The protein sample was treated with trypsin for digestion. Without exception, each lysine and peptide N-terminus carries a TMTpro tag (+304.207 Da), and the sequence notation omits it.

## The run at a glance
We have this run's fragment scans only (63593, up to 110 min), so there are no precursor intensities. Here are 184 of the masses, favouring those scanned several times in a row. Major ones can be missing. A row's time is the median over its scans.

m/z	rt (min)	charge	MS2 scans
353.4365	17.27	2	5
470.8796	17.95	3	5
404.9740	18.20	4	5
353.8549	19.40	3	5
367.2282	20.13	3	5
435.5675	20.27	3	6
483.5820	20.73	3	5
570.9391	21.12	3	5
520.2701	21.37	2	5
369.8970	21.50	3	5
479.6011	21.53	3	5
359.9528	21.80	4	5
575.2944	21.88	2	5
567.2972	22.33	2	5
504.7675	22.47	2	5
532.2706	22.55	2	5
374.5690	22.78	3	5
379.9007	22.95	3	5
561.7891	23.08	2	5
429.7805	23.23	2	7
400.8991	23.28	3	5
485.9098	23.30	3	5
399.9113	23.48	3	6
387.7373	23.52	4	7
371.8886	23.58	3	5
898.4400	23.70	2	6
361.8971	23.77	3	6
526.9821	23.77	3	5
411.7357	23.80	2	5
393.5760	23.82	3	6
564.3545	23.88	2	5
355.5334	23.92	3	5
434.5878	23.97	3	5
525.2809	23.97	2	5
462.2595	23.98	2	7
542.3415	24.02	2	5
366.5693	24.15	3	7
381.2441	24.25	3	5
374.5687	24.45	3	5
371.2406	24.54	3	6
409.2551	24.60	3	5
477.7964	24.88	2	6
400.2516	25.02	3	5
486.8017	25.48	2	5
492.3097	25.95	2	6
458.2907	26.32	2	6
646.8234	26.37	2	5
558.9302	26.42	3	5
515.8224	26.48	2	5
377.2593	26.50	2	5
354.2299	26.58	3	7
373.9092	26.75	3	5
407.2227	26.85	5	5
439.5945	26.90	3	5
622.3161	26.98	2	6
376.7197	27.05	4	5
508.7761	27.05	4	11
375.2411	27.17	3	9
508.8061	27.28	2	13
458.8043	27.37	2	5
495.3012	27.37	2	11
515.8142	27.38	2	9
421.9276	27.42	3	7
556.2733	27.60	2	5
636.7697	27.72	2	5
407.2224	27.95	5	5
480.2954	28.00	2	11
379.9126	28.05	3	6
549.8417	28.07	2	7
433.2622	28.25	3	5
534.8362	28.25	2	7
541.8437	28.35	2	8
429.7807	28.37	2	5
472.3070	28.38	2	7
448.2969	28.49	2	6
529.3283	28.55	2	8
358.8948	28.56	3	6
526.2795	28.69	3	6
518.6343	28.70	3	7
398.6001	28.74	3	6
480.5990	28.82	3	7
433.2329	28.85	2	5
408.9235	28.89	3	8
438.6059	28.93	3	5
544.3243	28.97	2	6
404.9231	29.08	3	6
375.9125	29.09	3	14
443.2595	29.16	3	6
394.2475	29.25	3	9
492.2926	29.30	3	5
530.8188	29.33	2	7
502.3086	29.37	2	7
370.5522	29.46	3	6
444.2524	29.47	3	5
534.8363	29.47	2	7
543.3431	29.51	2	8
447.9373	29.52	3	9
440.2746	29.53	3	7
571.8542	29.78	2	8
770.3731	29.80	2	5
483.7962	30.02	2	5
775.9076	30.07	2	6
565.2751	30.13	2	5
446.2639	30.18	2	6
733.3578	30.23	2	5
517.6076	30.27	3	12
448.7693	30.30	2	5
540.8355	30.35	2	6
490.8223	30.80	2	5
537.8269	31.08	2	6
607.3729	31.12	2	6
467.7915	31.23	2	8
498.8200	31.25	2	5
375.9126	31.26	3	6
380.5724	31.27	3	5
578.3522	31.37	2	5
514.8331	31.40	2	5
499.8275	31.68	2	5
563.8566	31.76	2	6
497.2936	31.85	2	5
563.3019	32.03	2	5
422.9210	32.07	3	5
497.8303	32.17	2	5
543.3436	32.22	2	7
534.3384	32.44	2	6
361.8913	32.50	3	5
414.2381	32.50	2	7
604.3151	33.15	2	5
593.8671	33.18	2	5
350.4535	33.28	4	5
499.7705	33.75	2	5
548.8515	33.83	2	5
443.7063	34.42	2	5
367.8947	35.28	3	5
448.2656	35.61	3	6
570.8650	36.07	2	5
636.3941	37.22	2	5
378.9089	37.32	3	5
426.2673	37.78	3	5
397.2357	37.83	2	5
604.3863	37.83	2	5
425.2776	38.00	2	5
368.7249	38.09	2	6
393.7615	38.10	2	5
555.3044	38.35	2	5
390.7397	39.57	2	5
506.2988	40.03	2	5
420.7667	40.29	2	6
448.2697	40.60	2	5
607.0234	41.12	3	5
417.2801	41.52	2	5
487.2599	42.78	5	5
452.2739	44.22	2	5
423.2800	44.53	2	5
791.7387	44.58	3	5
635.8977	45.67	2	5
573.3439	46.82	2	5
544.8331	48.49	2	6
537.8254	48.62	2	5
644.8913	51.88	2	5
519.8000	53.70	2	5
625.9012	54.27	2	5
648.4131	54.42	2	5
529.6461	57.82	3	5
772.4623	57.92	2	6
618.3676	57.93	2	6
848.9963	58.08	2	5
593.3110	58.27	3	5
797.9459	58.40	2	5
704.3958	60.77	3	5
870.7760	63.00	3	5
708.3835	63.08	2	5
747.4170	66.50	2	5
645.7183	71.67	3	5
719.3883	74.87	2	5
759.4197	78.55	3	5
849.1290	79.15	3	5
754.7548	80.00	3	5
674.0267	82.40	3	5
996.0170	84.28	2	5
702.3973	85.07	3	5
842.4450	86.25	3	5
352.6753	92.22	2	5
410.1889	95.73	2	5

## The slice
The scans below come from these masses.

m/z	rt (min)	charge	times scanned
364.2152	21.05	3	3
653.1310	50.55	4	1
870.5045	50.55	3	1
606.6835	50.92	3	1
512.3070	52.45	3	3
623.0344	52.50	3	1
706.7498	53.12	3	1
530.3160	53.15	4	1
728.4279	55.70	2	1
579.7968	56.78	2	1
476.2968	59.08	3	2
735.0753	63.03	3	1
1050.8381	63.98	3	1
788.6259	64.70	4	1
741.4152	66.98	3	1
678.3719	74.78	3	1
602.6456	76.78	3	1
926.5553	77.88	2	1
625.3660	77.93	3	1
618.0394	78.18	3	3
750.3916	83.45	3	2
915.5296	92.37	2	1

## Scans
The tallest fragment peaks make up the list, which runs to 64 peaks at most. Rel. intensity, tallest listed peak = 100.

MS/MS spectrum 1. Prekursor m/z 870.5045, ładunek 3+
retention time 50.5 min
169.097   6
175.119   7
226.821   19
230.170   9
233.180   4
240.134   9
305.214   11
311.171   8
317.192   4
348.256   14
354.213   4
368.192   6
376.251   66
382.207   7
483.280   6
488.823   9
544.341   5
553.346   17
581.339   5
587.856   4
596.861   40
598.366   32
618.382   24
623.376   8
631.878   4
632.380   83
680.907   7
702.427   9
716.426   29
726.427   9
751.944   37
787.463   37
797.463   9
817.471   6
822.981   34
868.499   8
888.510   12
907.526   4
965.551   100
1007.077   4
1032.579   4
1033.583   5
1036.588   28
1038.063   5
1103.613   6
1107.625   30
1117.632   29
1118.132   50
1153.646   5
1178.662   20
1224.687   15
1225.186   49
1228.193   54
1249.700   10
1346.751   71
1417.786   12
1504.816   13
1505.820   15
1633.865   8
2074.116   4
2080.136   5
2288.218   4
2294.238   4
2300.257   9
Fragment matches: {"169.097": "internal PA", "175.119": "y1", "240.134": "internal APA", "305.214": "tag ion", "311.171": "internal APAA", "317.192": "y3", "348.256": "a1", "368.192": "internal PAAQ", "376.251": "b1", "382.207": "internal PAAAA", "483.280": "y10^2", "488.823": "b4^2", "544.341": "b3", "553.346": "b5^2", "581.339": "y6-NH3", "587.856": "b6-H2O^2", "596.861": "b6^2", "598.366": "y6", "623.376": "b7-H2O^2", "632.380": "b7^2", "680.907": "b8^2", "716.426": "b9^2", "726.427": "y7", "751.944": "b10^2", "787.463": "b11^2", "797.463": "y8", "817.471": "internal PAKES", "822.981": "b12^2", "868.499": "y9", "888.510": "internal PAKESA", "965.551": "y10", "1033.583": "y19^2", "1036.588": "y11", "1107.625": "y12", "1117.632": "y21^2", "1118.132": "y21^2 isotope", "1178.662": "y13", "1249.700": "y14", "1346.751": "y15", "1417.786": "y16", "1504.816": "y17", "1505.820": "y17 isotope", "1633.865": "y18"}
Proposed peptide: APAKESAPAAAAPAAQPALAAR (confident, 99%)

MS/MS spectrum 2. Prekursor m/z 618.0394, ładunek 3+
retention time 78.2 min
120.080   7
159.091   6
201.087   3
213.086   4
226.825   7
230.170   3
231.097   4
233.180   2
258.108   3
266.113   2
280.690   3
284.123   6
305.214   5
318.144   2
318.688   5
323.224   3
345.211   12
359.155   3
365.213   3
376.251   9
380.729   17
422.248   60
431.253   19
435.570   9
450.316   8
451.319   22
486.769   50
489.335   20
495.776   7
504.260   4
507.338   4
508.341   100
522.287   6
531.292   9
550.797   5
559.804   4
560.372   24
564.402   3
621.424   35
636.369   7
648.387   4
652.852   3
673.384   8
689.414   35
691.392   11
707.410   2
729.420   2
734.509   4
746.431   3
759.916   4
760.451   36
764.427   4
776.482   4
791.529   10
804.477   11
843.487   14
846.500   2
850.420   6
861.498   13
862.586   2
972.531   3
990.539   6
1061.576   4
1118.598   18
Fragment matches: {"201.087": "internal AE", "213.086": "internal TE-H2O", "231.097": "internal TE", "258.108": "internal EAG", "305.214": "tag ion", "359.155": "internal TEAG", "376.251": "b1", "451.319": "y1", "489.335": "b2", "508.341": "y2", "560.372": "b3", "621.424": "y3", "673.384": "y11-H2O^2", "689.414": "b4", "734.509": "y4", "760.451": "b5", "791.529": "y5", "843.487": "b6-H2O", "861.498": "b6", "972.531": "b7-H2O", "990.539": "b7", "1061.576": "b8", "1118.598": "b9"}
Proposed peptide: AIAEATEAGLLGK (confident, 99%)

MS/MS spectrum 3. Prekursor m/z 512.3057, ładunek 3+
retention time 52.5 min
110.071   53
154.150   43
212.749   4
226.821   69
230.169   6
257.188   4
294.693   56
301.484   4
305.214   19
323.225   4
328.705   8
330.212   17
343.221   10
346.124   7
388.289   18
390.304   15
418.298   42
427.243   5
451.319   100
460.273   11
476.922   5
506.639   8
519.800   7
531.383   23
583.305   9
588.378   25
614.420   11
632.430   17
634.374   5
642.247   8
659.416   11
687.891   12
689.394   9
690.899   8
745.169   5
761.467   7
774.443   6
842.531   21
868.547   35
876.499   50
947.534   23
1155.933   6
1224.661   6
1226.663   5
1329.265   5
Fragment matches: {"110.071": "imm(H)", "294.693": "y2^2", "305.214": "tag ion", "330.212": "y3^2", "346.124": "internal TED", "390.304": "a1", "418.298": "b1", "451.319": "y1", "531.383": "b2", "588.378": "y2", "614.420": "b3-H2O", "632.430": "b3", "659.416": "y3", "761.467": "b4", "774.443": "y4", "876.499": "b5", "947.534": "b6"}
Proposed peptide: ILTEDAHK (confident, 99%)

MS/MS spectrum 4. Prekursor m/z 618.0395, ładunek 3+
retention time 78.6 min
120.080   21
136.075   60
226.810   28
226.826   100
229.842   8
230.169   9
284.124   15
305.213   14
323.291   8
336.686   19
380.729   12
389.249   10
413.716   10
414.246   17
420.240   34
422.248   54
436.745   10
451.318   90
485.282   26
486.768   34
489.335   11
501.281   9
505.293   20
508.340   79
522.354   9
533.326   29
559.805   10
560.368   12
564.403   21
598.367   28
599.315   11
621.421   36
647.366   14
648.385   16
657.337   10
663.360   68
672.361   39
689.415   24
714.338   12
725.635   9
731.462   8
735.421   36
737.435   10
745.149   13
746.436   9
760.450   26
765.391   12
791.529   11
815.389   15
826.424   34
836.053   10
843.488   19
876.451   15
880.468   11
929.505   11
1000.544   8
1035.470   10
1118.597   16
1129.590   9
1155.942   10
Same precursor as scan 2 and at about the same time. Recurring here: that scan's b3, b4, b5, b9, y1, y2, y3 and y5.
Fragment matches: {"305.213": "tag ion", "451.318": "y1", "489.335": "b2", "508.340": "y2", "560.368": "b3", "621.421": "y3", "689.415": "b4", "760.450": "b5", "791.529": "y5", "843.488": "b6-H2O", "1118.597": "b9"}
Proposed peptide: AIAEATEAGLLGK (confident, 99%)
Likely co-fragmented peptide: MYDTYGFPADLTR [z=3] - y3 389.249, b2 599.315, y6 672.361, b3 714.338, b4 815.389, y8 876.451, b6 1035.470

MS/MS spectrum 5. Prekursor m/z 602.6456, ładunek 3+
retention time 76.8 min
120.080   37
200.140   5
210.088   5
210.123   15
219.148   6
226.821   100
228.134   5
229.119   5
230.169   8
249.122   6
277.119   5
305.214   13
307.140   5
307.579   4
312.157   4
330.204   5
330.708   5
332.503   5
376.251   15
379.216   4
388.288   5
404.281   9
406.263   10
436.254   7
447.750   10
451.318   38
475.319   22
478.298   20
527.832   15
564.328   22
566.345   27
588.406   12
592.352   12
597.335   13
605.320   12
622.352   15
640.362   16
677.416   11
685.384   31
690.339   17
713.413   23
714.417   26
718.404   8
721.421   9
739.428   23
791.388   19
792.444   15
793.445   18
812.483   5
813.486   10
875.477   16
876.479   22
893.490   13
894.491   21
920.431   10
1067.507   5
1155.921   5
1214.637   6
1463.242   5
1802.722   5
Fragment matches: {"120.080": "imm(F)", "305.214": "tag ion", "406.263": "b1", "622.352": "b3-H2O", "640.362": "b3", "690.339": "y6", "721.421": "b4-H2O", "739.428": "b4", "791.388": "y7", "920.431": "y8", "1067.507": "y9"}
Proposed peptide: TFSVFETGESLER (confident, 99%)
Likely co-fragmented peptide: ASTLDTVVFDK [z=3] - y1 451.318, b3 564.328, y2 566.345, b4 677.416, y3 713.413, b5 792.444, y4 812.483, b6 893.490

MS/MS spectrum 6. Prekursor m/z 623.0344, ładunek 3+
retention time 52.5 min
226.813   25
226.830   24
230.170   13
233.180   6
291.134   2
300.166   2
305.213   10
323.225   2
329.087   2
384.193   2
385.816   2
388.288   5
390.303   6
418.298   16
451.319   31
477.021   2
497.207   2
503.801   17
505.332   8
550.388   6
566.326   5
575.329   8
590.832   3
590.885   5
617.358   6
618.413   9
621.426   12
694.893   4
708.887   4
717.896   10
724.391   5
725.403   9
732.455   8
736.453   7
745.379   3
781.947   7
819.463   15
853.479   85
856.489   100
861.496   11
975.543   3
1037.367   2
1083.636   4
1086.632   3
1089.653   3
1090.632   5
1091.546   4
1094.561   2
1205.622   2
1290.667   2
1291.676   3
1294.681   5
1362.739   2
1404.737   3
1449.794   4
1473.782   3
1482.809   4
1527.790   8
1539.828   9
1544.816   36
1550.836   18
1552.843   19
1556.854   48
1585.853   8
Fragment matches: {"305.213": "tag ion", "390.303": "a1", "418.298": "b1", "451.319": "y1", "503.801": "y6^2", "505.332": "b2", "550.388": "y2", "566.326": "b7^2", "617.358": "p-NH3^3", "618.413": "b3", "621.426": "y3", "708.887": "b10^2", "725.403": "y10^2", "732.455": "b4", "736.453": "y4", "861.496": "b5", "975.543": "b6", "1449.794": "y10"}
Proposed peptide: ISLNENRDAVK (confident, 99%)

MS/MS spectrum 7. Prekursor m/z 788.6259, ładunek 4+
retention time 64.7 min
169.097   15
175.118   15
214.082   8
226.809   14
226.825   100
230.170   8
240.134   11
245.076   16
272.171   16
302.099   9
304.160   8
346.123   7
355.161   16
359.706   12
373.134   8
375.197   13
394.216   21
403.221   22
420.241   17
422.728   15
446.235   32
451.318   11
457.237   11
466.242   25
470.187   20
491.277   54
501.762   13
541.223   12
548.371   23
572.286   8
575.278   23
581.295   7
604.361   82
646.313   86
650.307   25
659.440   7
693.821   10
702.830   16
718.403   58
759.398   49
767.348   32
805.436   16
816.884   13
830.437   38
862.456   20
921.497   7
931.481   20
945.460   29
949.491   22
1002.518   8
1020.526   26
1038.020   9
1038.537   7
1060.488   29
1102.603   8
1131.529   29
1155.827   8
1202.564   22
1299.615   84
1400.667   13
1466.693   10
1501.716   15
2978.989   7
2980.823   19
Fragment matches: {"169.097": "internal PA", "175.118": "y1", "240.134": "internal PAA", "245.076": "internal ED", "302.099": "internal ADN[Deamidated]", "304.160": "y2", "346.123": "internal TED", "355.161": "internal PAAD", "373.134": "internal AADN[Deamidated]", "375.197": "y3", "420.241": "b1", "446.235": "y4", "470.187": "internal PAADN[Deamidated]", "491.277": "b2", "541.223": "internal PAADN[Deamidated]A", "575.278": "y5", "604.361": "b3", "646.313": "y6", "650.307": "y13^2", "718.403": "b4", "759.398": "y7", "805.436": "b5", "830.437": "y8", "862.456": "b6", "921.497": "a7", "931.481": "b7-H2O", "945.460": "y9", "949.491": "b7", "1002.518": "b8-H2O", "1020.526": "b8", "1060.488": "y10", "1131.529": "y11", "1202.564": "y12", "1299.615": "y13", "1400.667": "y14", "1501.716": "y15"}
Proposed peptide: DALNSGSAGTEDEVTTPAADN[Deamidated]AIAEAAER (confident, 99%)

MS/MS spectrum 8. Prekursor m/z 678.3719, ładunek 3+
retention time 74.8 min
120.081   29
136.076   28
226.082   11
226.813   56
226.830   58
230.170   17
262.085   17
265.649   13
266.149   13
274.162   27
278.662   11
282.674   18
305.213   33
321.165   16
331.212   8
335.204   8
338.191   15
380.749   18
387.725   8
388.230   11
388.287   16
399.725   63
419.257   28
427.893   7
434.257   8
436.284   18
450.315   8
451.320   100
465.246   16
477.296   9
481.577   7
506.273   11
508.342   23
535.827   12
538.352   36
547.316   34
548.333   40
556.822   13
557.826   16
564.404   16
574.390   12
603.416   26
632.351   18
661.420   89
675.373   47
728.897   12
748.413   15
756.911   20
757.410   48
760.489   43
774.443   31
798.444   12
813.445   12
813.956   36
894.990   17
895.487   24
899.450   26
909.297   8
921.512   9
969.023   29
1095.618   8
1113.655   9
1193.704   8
Fragment matches: {"305.213": "tag ion", "335.204": "y3^2", "451.320": "y1", "477.296": "b2", "538.352": "y2", "548.333": "b3", "661.420": "b4", "760.489": "b5", "899.450": "y5"}
Proposed peptide: TAALVM[Oxidation]NIDDMSK (fairly confident, 85%)

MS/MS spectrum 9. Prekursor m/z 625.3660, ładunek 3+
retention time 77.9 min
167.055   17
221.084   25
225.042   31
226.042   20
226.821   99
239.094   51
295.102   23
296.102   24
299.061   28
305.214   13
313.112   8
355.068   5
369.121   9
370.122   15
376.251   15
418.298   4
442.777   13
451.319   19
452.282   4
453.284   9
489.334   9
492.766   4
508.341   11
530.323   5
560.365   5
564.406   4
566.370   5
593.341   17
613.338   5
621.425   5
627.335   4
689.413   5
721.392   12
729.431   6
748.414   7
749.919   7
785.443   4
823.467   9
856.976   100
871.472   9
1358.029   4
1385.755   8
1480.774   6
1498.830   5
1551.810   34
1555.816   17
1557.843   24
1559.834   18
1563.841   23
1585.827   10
Fragment matches: {"305.214": "tag ion", "376.251": "b1", "451.319": "y1", "489.334": "b2", "508.341": "y2", "560.365": "b3", "593.341": "y9^2", "621.425": "y3", "689.413": "b4", "749.919": "y12^2", "1385.755": "y11", "1498.830": "y12"}
Proposed peptide: AIAEATEAGLLGK + a sodium ion in place of a proton (+21.982 Da) (site open) (tentative, 40%)

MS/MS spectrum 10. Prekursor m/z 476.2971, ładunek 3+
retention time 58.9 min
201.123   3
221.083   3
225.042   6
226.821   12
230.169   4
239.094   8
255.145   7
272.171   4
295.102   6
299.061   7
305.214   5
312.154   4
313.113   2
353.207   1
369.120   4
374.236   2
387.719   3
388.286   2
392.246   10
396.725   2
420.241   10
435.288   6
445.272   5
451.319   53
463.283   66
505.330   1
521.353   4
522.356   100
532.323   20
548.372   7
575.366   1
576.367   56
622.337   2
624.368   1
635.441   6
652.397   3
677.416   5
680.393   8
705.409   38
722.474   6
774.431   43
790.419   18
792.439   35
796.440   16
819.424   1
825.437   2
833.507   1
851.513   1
Fragment matches: {"201.123": "internal SI", "305.214": "tag ion", "392.246": "b1", "435.288": "a2", "445.272": "b2-H2O", "451.319": "y1", "463.283": "b2", "505.330": "y2-NH3", "522.356": "y2", "548.372": "a3", "576.367": "b3", "635.441": "y3", "677.416": "a4", "705.409": "b4", "722.474": "y4", "774.431": "b5-H2O", "792.439": "b5", "833.507": "y5-H2O", "851.513": "y5"}
Proposed peptide: SAIESIAK (confident, 99%)

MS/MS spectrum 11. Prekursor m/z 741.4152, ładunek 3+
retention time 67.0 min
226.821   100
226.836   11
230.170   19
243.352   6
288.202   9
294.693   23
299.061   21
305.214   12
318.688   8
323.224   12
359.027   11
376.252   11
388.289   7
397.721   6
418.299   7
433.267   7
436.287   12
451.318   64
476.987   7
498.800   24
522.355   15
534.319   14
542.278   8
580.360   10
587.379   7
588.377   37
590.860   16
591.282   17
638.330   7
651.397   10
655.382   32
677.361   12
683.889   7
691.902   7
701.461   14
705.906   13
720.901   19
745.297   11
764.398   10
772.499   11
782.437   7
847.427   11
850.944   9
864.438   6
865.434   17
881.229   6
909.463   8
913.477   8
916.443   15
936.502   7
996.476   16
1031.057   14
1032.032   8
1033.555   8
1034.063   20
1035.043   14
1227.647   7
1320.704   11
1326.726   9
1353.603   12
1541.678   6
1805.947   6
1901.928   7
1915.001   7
Fragment matches: {"305.214": "tag ion", "451.318": "y1", "498.800": "b4^2", "522.355": "y2", "534.319": "b5^2", "590.860": "b6^2", "651.397": "y3", "655.382": "b7^2", "720.901": "b8^2", "782.437": "y4", "850.944": "b10^2", "913.477": "y5"}
Proposed peptide: KGSDALEMMEAK (confident, 99%)
Likely co-fragmented peptide: AWDSTMNAGDVALHK [z=3] - y2 588.377, y3 701.461, y4 772.499, b5 865.434, b6 996.476, b10 1353.603

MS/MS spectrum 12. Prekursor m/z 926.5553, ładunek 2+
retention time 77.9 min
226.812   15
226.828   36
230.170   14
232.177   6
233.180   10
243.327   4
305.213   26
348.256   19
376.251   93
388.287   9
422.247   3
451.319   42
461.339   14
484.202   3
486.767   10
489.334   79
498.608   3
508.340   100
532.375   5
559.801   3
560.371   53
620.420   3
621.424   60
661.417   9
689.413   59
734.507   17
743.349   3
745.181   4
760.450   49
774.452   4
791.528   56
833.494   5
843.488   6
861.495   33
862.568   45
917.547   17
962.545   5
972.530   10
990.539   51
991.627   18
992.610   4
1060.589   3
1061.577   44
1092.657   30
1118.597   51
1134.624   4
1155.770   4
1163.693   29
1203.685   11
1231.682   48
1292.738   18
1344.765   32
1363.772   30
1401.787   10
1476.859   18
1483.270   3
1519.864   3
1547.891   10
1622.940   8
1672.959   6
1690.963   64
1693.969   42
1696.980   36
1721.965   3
Same neutral mass as scan 2, in a different charge state and at about the same time. Shared peaks include that scan's b7, b8, b9, y1, y2, y3, y4 and y5.
Fragment matches: {"305.213": "tag ion", "348.256": "a1", "376.251": "b1", "451.319": "y1", "461.339": "a2", "489.334": "b2", "508.340": "y2", "532.375": "a3", "560.371": "b3", "621.424": "y3", "661.417": "a4", "689.413": "b4", "734.507": "y4", "760.450": "b5", "791.528": "y5", "843.488": "b6-H2O", "861.495": "b6", "862.568": "y6", "917.547": "p-H2O^2", "962.545": "a7", "972.530": "b7-H2O", "990.539": "b7", "1061.577": "b8", "1092.657": "y8", "1118.597": "b9", "1163.693": "y9", "1203.685": "a10", "1231.682": "b10", "1292.738": "y10", "1344.765": "b11", "1363.772": "y11", "1401.787": "b12", "1476.859": "y12"}
Proposed peptide: AIAEATEAGLLGK (confident, 99%)

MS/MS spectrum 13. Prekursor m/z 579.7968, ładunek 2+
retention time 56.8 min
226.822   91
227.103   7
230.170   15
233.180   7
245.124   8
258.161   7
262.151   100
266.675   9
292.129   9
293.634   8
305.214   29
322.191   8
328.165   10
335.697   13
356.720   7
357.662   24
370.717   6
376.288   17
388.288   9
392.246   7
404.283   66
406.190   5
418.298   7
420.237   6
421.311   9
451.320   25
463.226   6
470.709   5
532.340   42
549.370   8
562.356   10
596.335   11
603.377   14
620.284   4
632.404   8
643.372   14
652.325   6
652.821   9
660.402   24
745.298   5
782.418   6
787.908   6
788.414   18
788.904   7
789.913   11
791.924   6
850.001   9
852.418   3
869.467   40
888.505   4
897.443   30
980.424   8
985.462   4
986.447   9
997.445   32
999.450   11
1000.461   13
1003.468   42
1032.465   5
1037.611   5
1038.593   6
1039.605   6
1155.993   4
Fragment matches: {"245.124": "y2-NH3", "262.151": "y2", "305.214": "tag ion", "392.246": "b1", "596.335": "b3", "620.284": "y5", "782.418": "b4", "897.443": "b5"}
Proposed peptide: SFGWDSR (fairly confident, 90%)

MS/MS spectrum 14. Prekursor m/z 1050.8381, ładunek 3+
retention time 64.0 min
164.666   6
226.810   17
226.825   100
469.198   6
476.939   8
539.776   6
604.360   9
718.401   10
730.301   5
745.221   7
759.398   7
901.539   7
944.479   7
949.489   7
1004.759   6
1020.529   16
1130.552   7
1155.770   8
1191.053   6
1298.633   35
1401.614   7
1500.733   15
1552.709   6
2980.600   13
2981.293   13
Compared with scan 7, this peptide measures about 0.98 Da lighter. The peaks in common include scan 7's b3, b4, b7, b8 and y7. Moved by the same mass: scan 7's y9 to 944.479, y11 to 1130.552, y13 to 1298.633, y15 to 1500.733.
Fragment matches: {"604.360": "b3", "718.401": "b4", "759.398": "y7", "944.479": "y9", "949.489": "b7", "1020.529": "b8", "1130.552": "y11", "1298.633": "y13", "1500.733": "y15"}
Proposed peptide: DALNSGSAGTEDEVTTPAADNAIAEAAER (fairly confident, 90%)

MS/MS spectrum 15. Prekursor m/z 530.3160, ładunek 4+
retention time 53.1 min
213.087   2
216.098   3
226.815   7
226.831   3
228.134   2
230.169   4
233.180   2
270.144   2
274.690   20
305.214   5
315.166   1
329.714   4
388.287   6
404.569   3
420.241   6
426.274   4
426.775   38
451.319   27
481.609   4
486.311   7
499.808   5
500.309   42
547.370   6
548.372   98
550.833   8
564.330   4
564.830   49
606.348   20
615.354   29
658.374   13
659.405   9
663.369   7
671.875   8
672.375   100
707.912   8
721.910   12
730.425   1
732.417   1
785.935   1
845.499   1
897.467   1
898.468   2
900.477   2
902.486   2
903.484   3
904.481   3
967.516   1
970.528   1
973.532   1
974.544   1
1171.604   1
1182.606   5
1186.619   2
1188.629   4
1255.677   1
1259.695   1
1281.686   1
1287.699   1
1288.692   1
Fragment matches: {"216.098": "internal TN", "228.134": "internal VQ", "274.690": "y2^2", "305.214": "tag ion", "315.166": "internal TNV", "420.241": "b1", "426.775": "b2^2", "451.319": "y1", "500.309": "b3^2", "548.372": "y2", "564.830": "b4^2", "606.348": "b5-H2O^2", "615.354": "b5^2", "659.405": "y3-NH3", "663.369": "b6-H2O^2", "672.375": "b6^2", "721.910": "b7^2", "785.935": "b8^2"}
Proposed peptide: DKFETNVQPK (confident, 99%)

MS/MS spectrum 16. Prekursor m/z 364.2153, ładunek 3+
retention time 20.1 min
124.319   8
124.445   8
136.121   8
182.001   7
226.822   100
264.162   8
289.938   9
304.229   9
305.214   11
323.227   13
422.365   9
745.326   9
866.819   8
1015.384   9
Fragment matches: nothing assigned
Proposed peptide: no peptide assigned

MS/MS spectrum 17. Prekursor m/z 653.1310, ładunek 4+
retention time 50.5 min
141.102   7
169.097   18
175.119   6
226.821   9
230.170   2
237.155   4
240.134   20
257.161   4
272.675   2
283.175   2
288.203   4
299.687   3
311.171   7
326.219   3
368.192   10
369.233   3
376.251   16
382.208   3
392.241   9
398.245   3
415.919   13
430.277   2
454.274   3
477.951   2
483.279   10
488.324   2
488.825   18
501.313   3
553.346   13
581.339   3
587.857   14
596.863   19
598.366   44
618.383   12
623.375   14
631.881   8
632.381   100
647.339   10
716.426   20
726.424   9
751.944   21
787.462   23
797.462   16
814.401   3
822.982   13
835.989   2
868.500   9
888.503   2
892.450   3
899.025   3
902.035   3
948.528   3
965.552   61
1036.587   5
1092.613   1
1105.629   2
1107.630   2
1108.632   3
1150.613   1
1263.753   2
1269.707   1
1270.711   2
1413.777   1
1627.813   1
Same neutral mass as scan 1, at another charge and at about the same time. Recurring here: that scan's y6, y7, y8, y9, y10, y10^2, y11 and y12.
Fragment matches: {"141.102": "internal PA-CO", "169.097": "internal PA", "175.119": "y1", "240.134": "internal APA", "299.687": "y6^2", "311.171": "internal APAA", "368.192": "internal PAAQ", "376.251": "b1", "382.208": "internal PAAAA", "430.277": "y4", "483.279": "y10^2", "488.825": "b4^2", "501.313": "y5", "553.346": "b5^2", "581.339": "y6-NH3", "587.857": "b6-H2O^2", "596.863": "b6^2", "598.366": "y6", "623.375": "b7-H2O^2", "632.381": "b7^2", "716.426": "b9^2", "726.424": "y7", "751.944": "b10^2", "787.462": "b11^2", "797.462": "y8", "822.982": "b12^2", "868.500": "y9", "948.528": "y10-NH3", "965.552": "y10", "1036.587": "y11", "1107.630": "y12", "1108.632": "y21-H2O^2", "1263.753": "b7"}
Proposed peptide: APAKESAPAAAAPAAQPALAAR (confident, 99%)

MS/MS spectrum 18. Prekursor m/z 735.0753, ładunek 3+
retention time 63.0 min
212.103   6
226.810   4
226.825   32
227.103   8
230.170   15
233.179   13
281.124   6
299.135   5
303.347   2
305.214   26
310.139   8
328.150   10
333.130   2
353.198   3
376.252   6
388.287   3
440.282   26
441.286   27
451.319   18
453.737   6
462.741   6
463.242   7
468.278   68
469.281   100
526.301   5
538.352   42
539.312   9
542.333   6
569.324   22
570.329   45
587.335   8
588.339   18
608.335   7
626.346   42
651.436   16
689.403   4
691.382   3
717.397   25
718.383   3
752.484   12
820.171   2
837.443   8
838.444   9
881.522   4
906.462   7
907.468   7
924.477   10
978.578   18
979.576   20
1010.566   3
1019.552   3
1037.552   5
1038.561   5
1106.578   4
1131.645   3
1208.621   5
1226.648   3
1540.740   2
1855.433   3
Fragment matches: {"281.124": "internal SPN-H2O", "299.135": "internal SPN", "305.214": "tag ion", "310.139": "internal TPE-H2O", "328.150": "internal TPE", "376.252": "b1", "451.319": "y1", "538.352": "y2", "539.312": "b2", "608.335": "b3-H2O", "626.346": "b3", "651.436": "y3", "752.484": "y4", "837.443": "b5", "838.444": "b5 isotope", "881.522": "y5", "906.462": "b6-H2O", "907.468": "b6-H2O isotope", "924.477": "b6", "978.578": "y6", "979.576": "y6 isotope", "1019.552": "b7-H2O", "1037.552": "b7", "1038.561": "b7 isotope", "1106.578": "b8-H2O", "1208.621": "b9-NH3"}
Proposed peptide: AYSPNSLSTPETLSK (confident, 99%)

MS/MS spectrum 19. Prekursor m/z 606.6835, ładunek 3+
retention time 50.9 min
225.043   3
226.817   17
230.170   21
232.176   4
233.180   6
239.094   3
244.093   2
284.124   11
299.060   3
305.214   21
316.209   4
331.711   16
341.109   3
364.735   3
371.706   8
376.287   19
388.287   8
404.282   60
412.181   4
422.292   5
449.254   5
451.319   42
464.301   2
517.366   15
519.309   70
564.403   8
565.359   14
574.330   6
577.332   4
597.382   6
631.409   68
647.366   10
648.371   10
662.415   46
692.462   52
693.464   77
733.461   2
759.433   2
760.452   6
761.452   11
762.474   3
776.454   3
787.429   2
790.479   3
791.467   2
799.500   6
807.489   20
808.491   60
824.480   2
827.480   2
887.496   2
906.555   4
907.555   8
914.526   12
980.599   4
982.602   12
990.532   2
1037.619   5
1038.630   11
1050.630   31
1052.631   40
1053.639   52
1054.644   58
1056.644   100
Fragment matches: {"284.124": "internal PAD", "305.214": "tag ion", "331.711": "y3^2", "376.287": "a1", "404.282": "b1", "412.181": "internal PADQ", "451.319": "y1", "517.366": "b2", "565.359": "y2", "631.409": "b3", "662.415": "y3", "759.433": "y4-NH3", "776.454": "y4", "799.500": "b5", "887.496": "y5-NH3", "914.526": "b6"}
Proposed peptide: VINPADQNPNK (confident, 99%)

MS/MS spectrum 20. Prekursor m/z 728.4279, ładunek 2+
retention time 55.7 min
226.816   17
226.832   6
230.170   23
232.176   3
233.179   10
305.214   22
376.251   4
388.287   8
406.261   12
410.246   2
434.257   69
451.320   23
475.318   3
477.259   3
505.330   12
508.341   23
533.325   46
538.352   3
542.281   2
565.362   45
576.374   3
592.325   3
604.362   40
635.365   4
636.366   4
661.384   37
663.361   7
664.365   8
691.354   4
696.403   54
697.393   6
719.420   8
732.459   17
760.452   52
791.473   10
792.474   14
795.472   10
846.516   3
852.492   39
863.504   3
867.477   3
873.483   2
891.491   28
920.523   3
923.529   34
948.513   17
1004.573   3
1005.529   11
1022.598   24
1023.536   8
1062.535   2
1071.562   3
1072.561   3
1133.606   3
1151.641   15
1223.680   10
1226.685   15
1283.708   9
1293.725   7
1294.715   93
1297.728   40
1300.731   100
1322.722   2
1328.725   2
Fragment matches: {"305.214": "tag ion", "406.261": "a1", "434.257": "b1", "451.320": "y1", "505.330": "a2", "508.341": "y2", "533.325": "b2", "565.362": "y3", "604.362": "b3", "661.384": "b4", "696.403": "y4", "719.420": "p-H2O^2", "732.459": "a5", "760.452": "b5", "795.472": "y5", "852.492": "y6", "873.483": "b6-H2O", "891.491": "b6", "920.523": "a7", "923.529": "y7", "948.513": "b7", "1005.529": "b8", "1022.598": "y8"}
Proposed peptide: EVAGVMGGK (confident, 99%)

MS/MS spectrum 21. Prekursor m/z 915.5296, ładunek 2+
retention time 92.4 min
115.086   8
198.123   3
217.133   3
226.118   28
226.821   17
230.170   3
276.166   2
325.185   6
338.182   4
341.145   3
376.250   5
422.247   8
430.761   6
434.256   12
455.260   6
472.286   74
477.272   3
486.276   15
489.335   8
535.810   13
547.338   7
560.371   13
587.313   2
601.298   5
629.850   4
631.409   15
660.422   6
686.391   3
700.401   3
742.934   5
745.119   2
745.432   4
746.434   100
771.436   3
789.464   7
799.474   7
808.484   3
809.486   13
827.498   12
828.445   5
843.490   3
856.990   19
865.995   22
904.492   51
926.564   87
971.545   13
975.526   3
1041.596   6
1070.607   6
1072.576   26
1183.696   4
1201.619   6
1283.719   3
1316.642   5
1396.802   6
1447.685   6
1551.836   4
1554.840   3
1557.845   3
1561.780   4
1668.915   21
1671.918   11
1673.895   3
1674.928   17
Fragment matches: {"434.256": "b1", "547.338": "b2", "629.850": "b8^2", "660.422": "b3", "686.391": "b9^2", "742.934": "b10^2", "789.464": "b4", "799.474": "b11^2", "856.990": "b12^2", "904.492": "b5", "926.564": "y8", "1041.596": "y9", "1283.719": "y11", "1396.802": "y12"}
Proposed peptide: ELLEDPTRLLLDV (confident, 99%)
Likely co-fragmented peptide: ALAADPQVLLMDEPFGALDPVTR [z=3] - y2 276.166, y4 472.286, b2 489.335, b3 560.371, y5 587.313, b4 631.409, y6 700.401, b5 746.434, y7 771.436, b6 843.490, b7 971.545, y9 975.526, b8 1070.607, y10 1072.576, b9 1183.696, y11 1201.619, y12 1316.642, y13 1447.685

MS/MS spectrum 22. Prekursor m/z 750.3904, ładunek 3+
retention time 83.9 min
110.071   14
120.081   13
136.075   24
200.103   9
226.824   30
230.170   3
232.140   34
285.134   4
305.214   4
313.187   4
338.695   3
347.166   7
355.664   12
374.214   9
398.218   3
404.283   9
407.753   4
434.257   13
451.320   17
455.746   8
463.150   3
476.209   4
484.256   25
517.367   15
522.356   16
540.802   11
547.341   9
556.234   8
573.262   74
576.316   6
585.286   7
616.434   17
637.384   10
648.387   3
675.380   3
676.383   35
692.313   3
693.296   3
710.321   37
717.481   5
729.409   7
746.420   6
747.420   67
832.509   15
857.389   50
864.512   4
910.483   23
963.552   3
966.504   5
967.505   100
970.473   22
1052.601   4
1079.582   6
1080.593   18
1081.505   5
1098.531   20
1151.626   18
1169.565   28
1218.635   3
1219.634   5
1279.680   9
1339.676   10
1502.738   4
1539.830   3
Fragment matches: {"110.071": "imm(H)", "120.081": "imm(F)", "136.075": "imm(Y)", "200.103": "internal AQ", "232.140": "y2", "285.134": "internal FH", "305.214": "tag ion", "313.187": "internal IAQ", "347.166": "y3", "355.664": "y6^2", "398.218": "internal IFH", "434.257": "b1", "476.209": "y4", "547.341": "b2", "556.234": "y5-NH3", "573.262": "y5", "585.286": "y10^2", "648.387": "a3", "676.383": "b3", "692.313": "y6-H2O", "693.296": "y6-NH3", "710.321": "y6", "729.409": "b4-H2O", "747.420": "b4", "857.389": "y7", "910.483": "b5", "967.505": "b6", "970.473": "y8", "1080.593": "b7", "1081.505": "y9-NH3", "1098.531": "y9", "1151.626": "b8", "1169.565": "y10", "1279.680": "b9", "1339.676": "y12", "1502.738": "y13", "1539.830": "b11"}
Proposed peptide: ELEAYGIAQIFHPEDGR (confident, 99%)

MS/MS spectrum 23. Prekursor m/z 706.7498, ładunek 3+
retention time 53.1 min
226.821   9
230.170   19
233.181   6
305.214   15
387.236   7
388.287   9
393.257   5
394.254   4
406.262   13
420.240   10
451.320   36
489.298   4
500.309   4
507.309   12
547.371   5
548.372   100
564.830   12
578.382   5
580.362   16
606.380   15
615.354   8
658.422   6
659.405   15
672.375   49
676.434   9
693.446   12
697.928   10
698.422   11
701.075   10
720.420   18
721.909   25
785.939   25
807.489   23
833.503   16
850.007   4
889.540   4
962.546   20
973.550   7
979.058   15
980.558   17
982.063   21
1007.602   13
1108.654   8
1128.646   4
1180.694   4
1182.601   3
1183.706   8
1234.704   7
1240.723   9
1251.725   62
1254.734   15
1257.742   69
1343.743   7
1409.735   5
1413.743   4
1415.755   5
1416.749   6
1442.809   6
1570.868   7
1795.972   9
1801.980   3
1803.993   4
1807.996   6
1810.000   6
Same neutral mass as scan 15, at another charge and at about the same time. Shared peaks include that scan's b3^2, b4^2, b5^2, b6^2, b7^2, b8^2, y1 and y2.
Fragment matches: {"305.214": "tag ion", "420.240": "b1", "451.320": "y1", "500.309": "b3^2", "548.372": "y2", "564.830": "b4^2", "615.354": "b5^2", "658.422": "y3-H2O", "659.405": "y3-NH3", "672.375": "b6^2", "676.434": "y3", "701.075": "p-NH3^3", "721.909": "b7^2", "785.939": "b8^2", "850.007": "y9^2", "889.540": "y5", "1128.646": "b4", "1343.743": "b6", "1442.809": "b7", "1570.868": "b8"}
Proposed peptide: DKFETNVQPK (confident, 99%)

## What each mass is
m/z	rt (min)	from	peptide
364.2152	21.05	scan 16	unknown
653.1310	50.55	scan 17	APAKESAPAAAAPAAQPALAAR
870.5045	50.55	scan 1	APAKESAPAAAAPAAQPALAAR
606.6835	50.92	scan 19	VINPADQNPNK
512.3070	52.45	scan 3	ILTEDAHK
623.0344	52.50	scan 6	ISLNENRDAVK
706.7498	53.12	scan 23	DKFETNVQPK
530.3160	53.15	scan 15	DKFETNVQPK
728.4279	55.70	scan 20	EVAGVMGGK
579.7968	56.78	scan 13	SFGWDSR
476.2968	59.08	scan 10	SAIESIAK
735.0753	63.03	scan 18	AYSPNSLSTPETLSK
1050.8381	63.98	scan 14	DALNSGSAGTEDEVTTPAADNAIAEAAER
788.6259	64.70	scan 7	DALNSGSAGTEDEVTTPAADN[Deamidated]AIAEAAER
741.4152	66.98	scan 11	KGSDALEMMEAK
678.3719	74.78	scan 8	TAALVM[Oxidation]NIDDMSK
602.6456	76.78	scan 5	TFSVFETGESLER
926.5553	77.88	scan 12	AIAEATEAGLLGK
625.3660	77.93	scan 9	AIAEATEAGLLGK and a sodium ion in place of a proton (+21.982 Da), position not fixed by the fragments (only a guess)
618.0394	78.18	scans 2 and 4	AIAEATEAGLLGK
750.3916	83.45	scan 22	ELEAYGIAQIFHPEDGR
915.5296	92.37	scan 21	ELLEDPTRLLLDV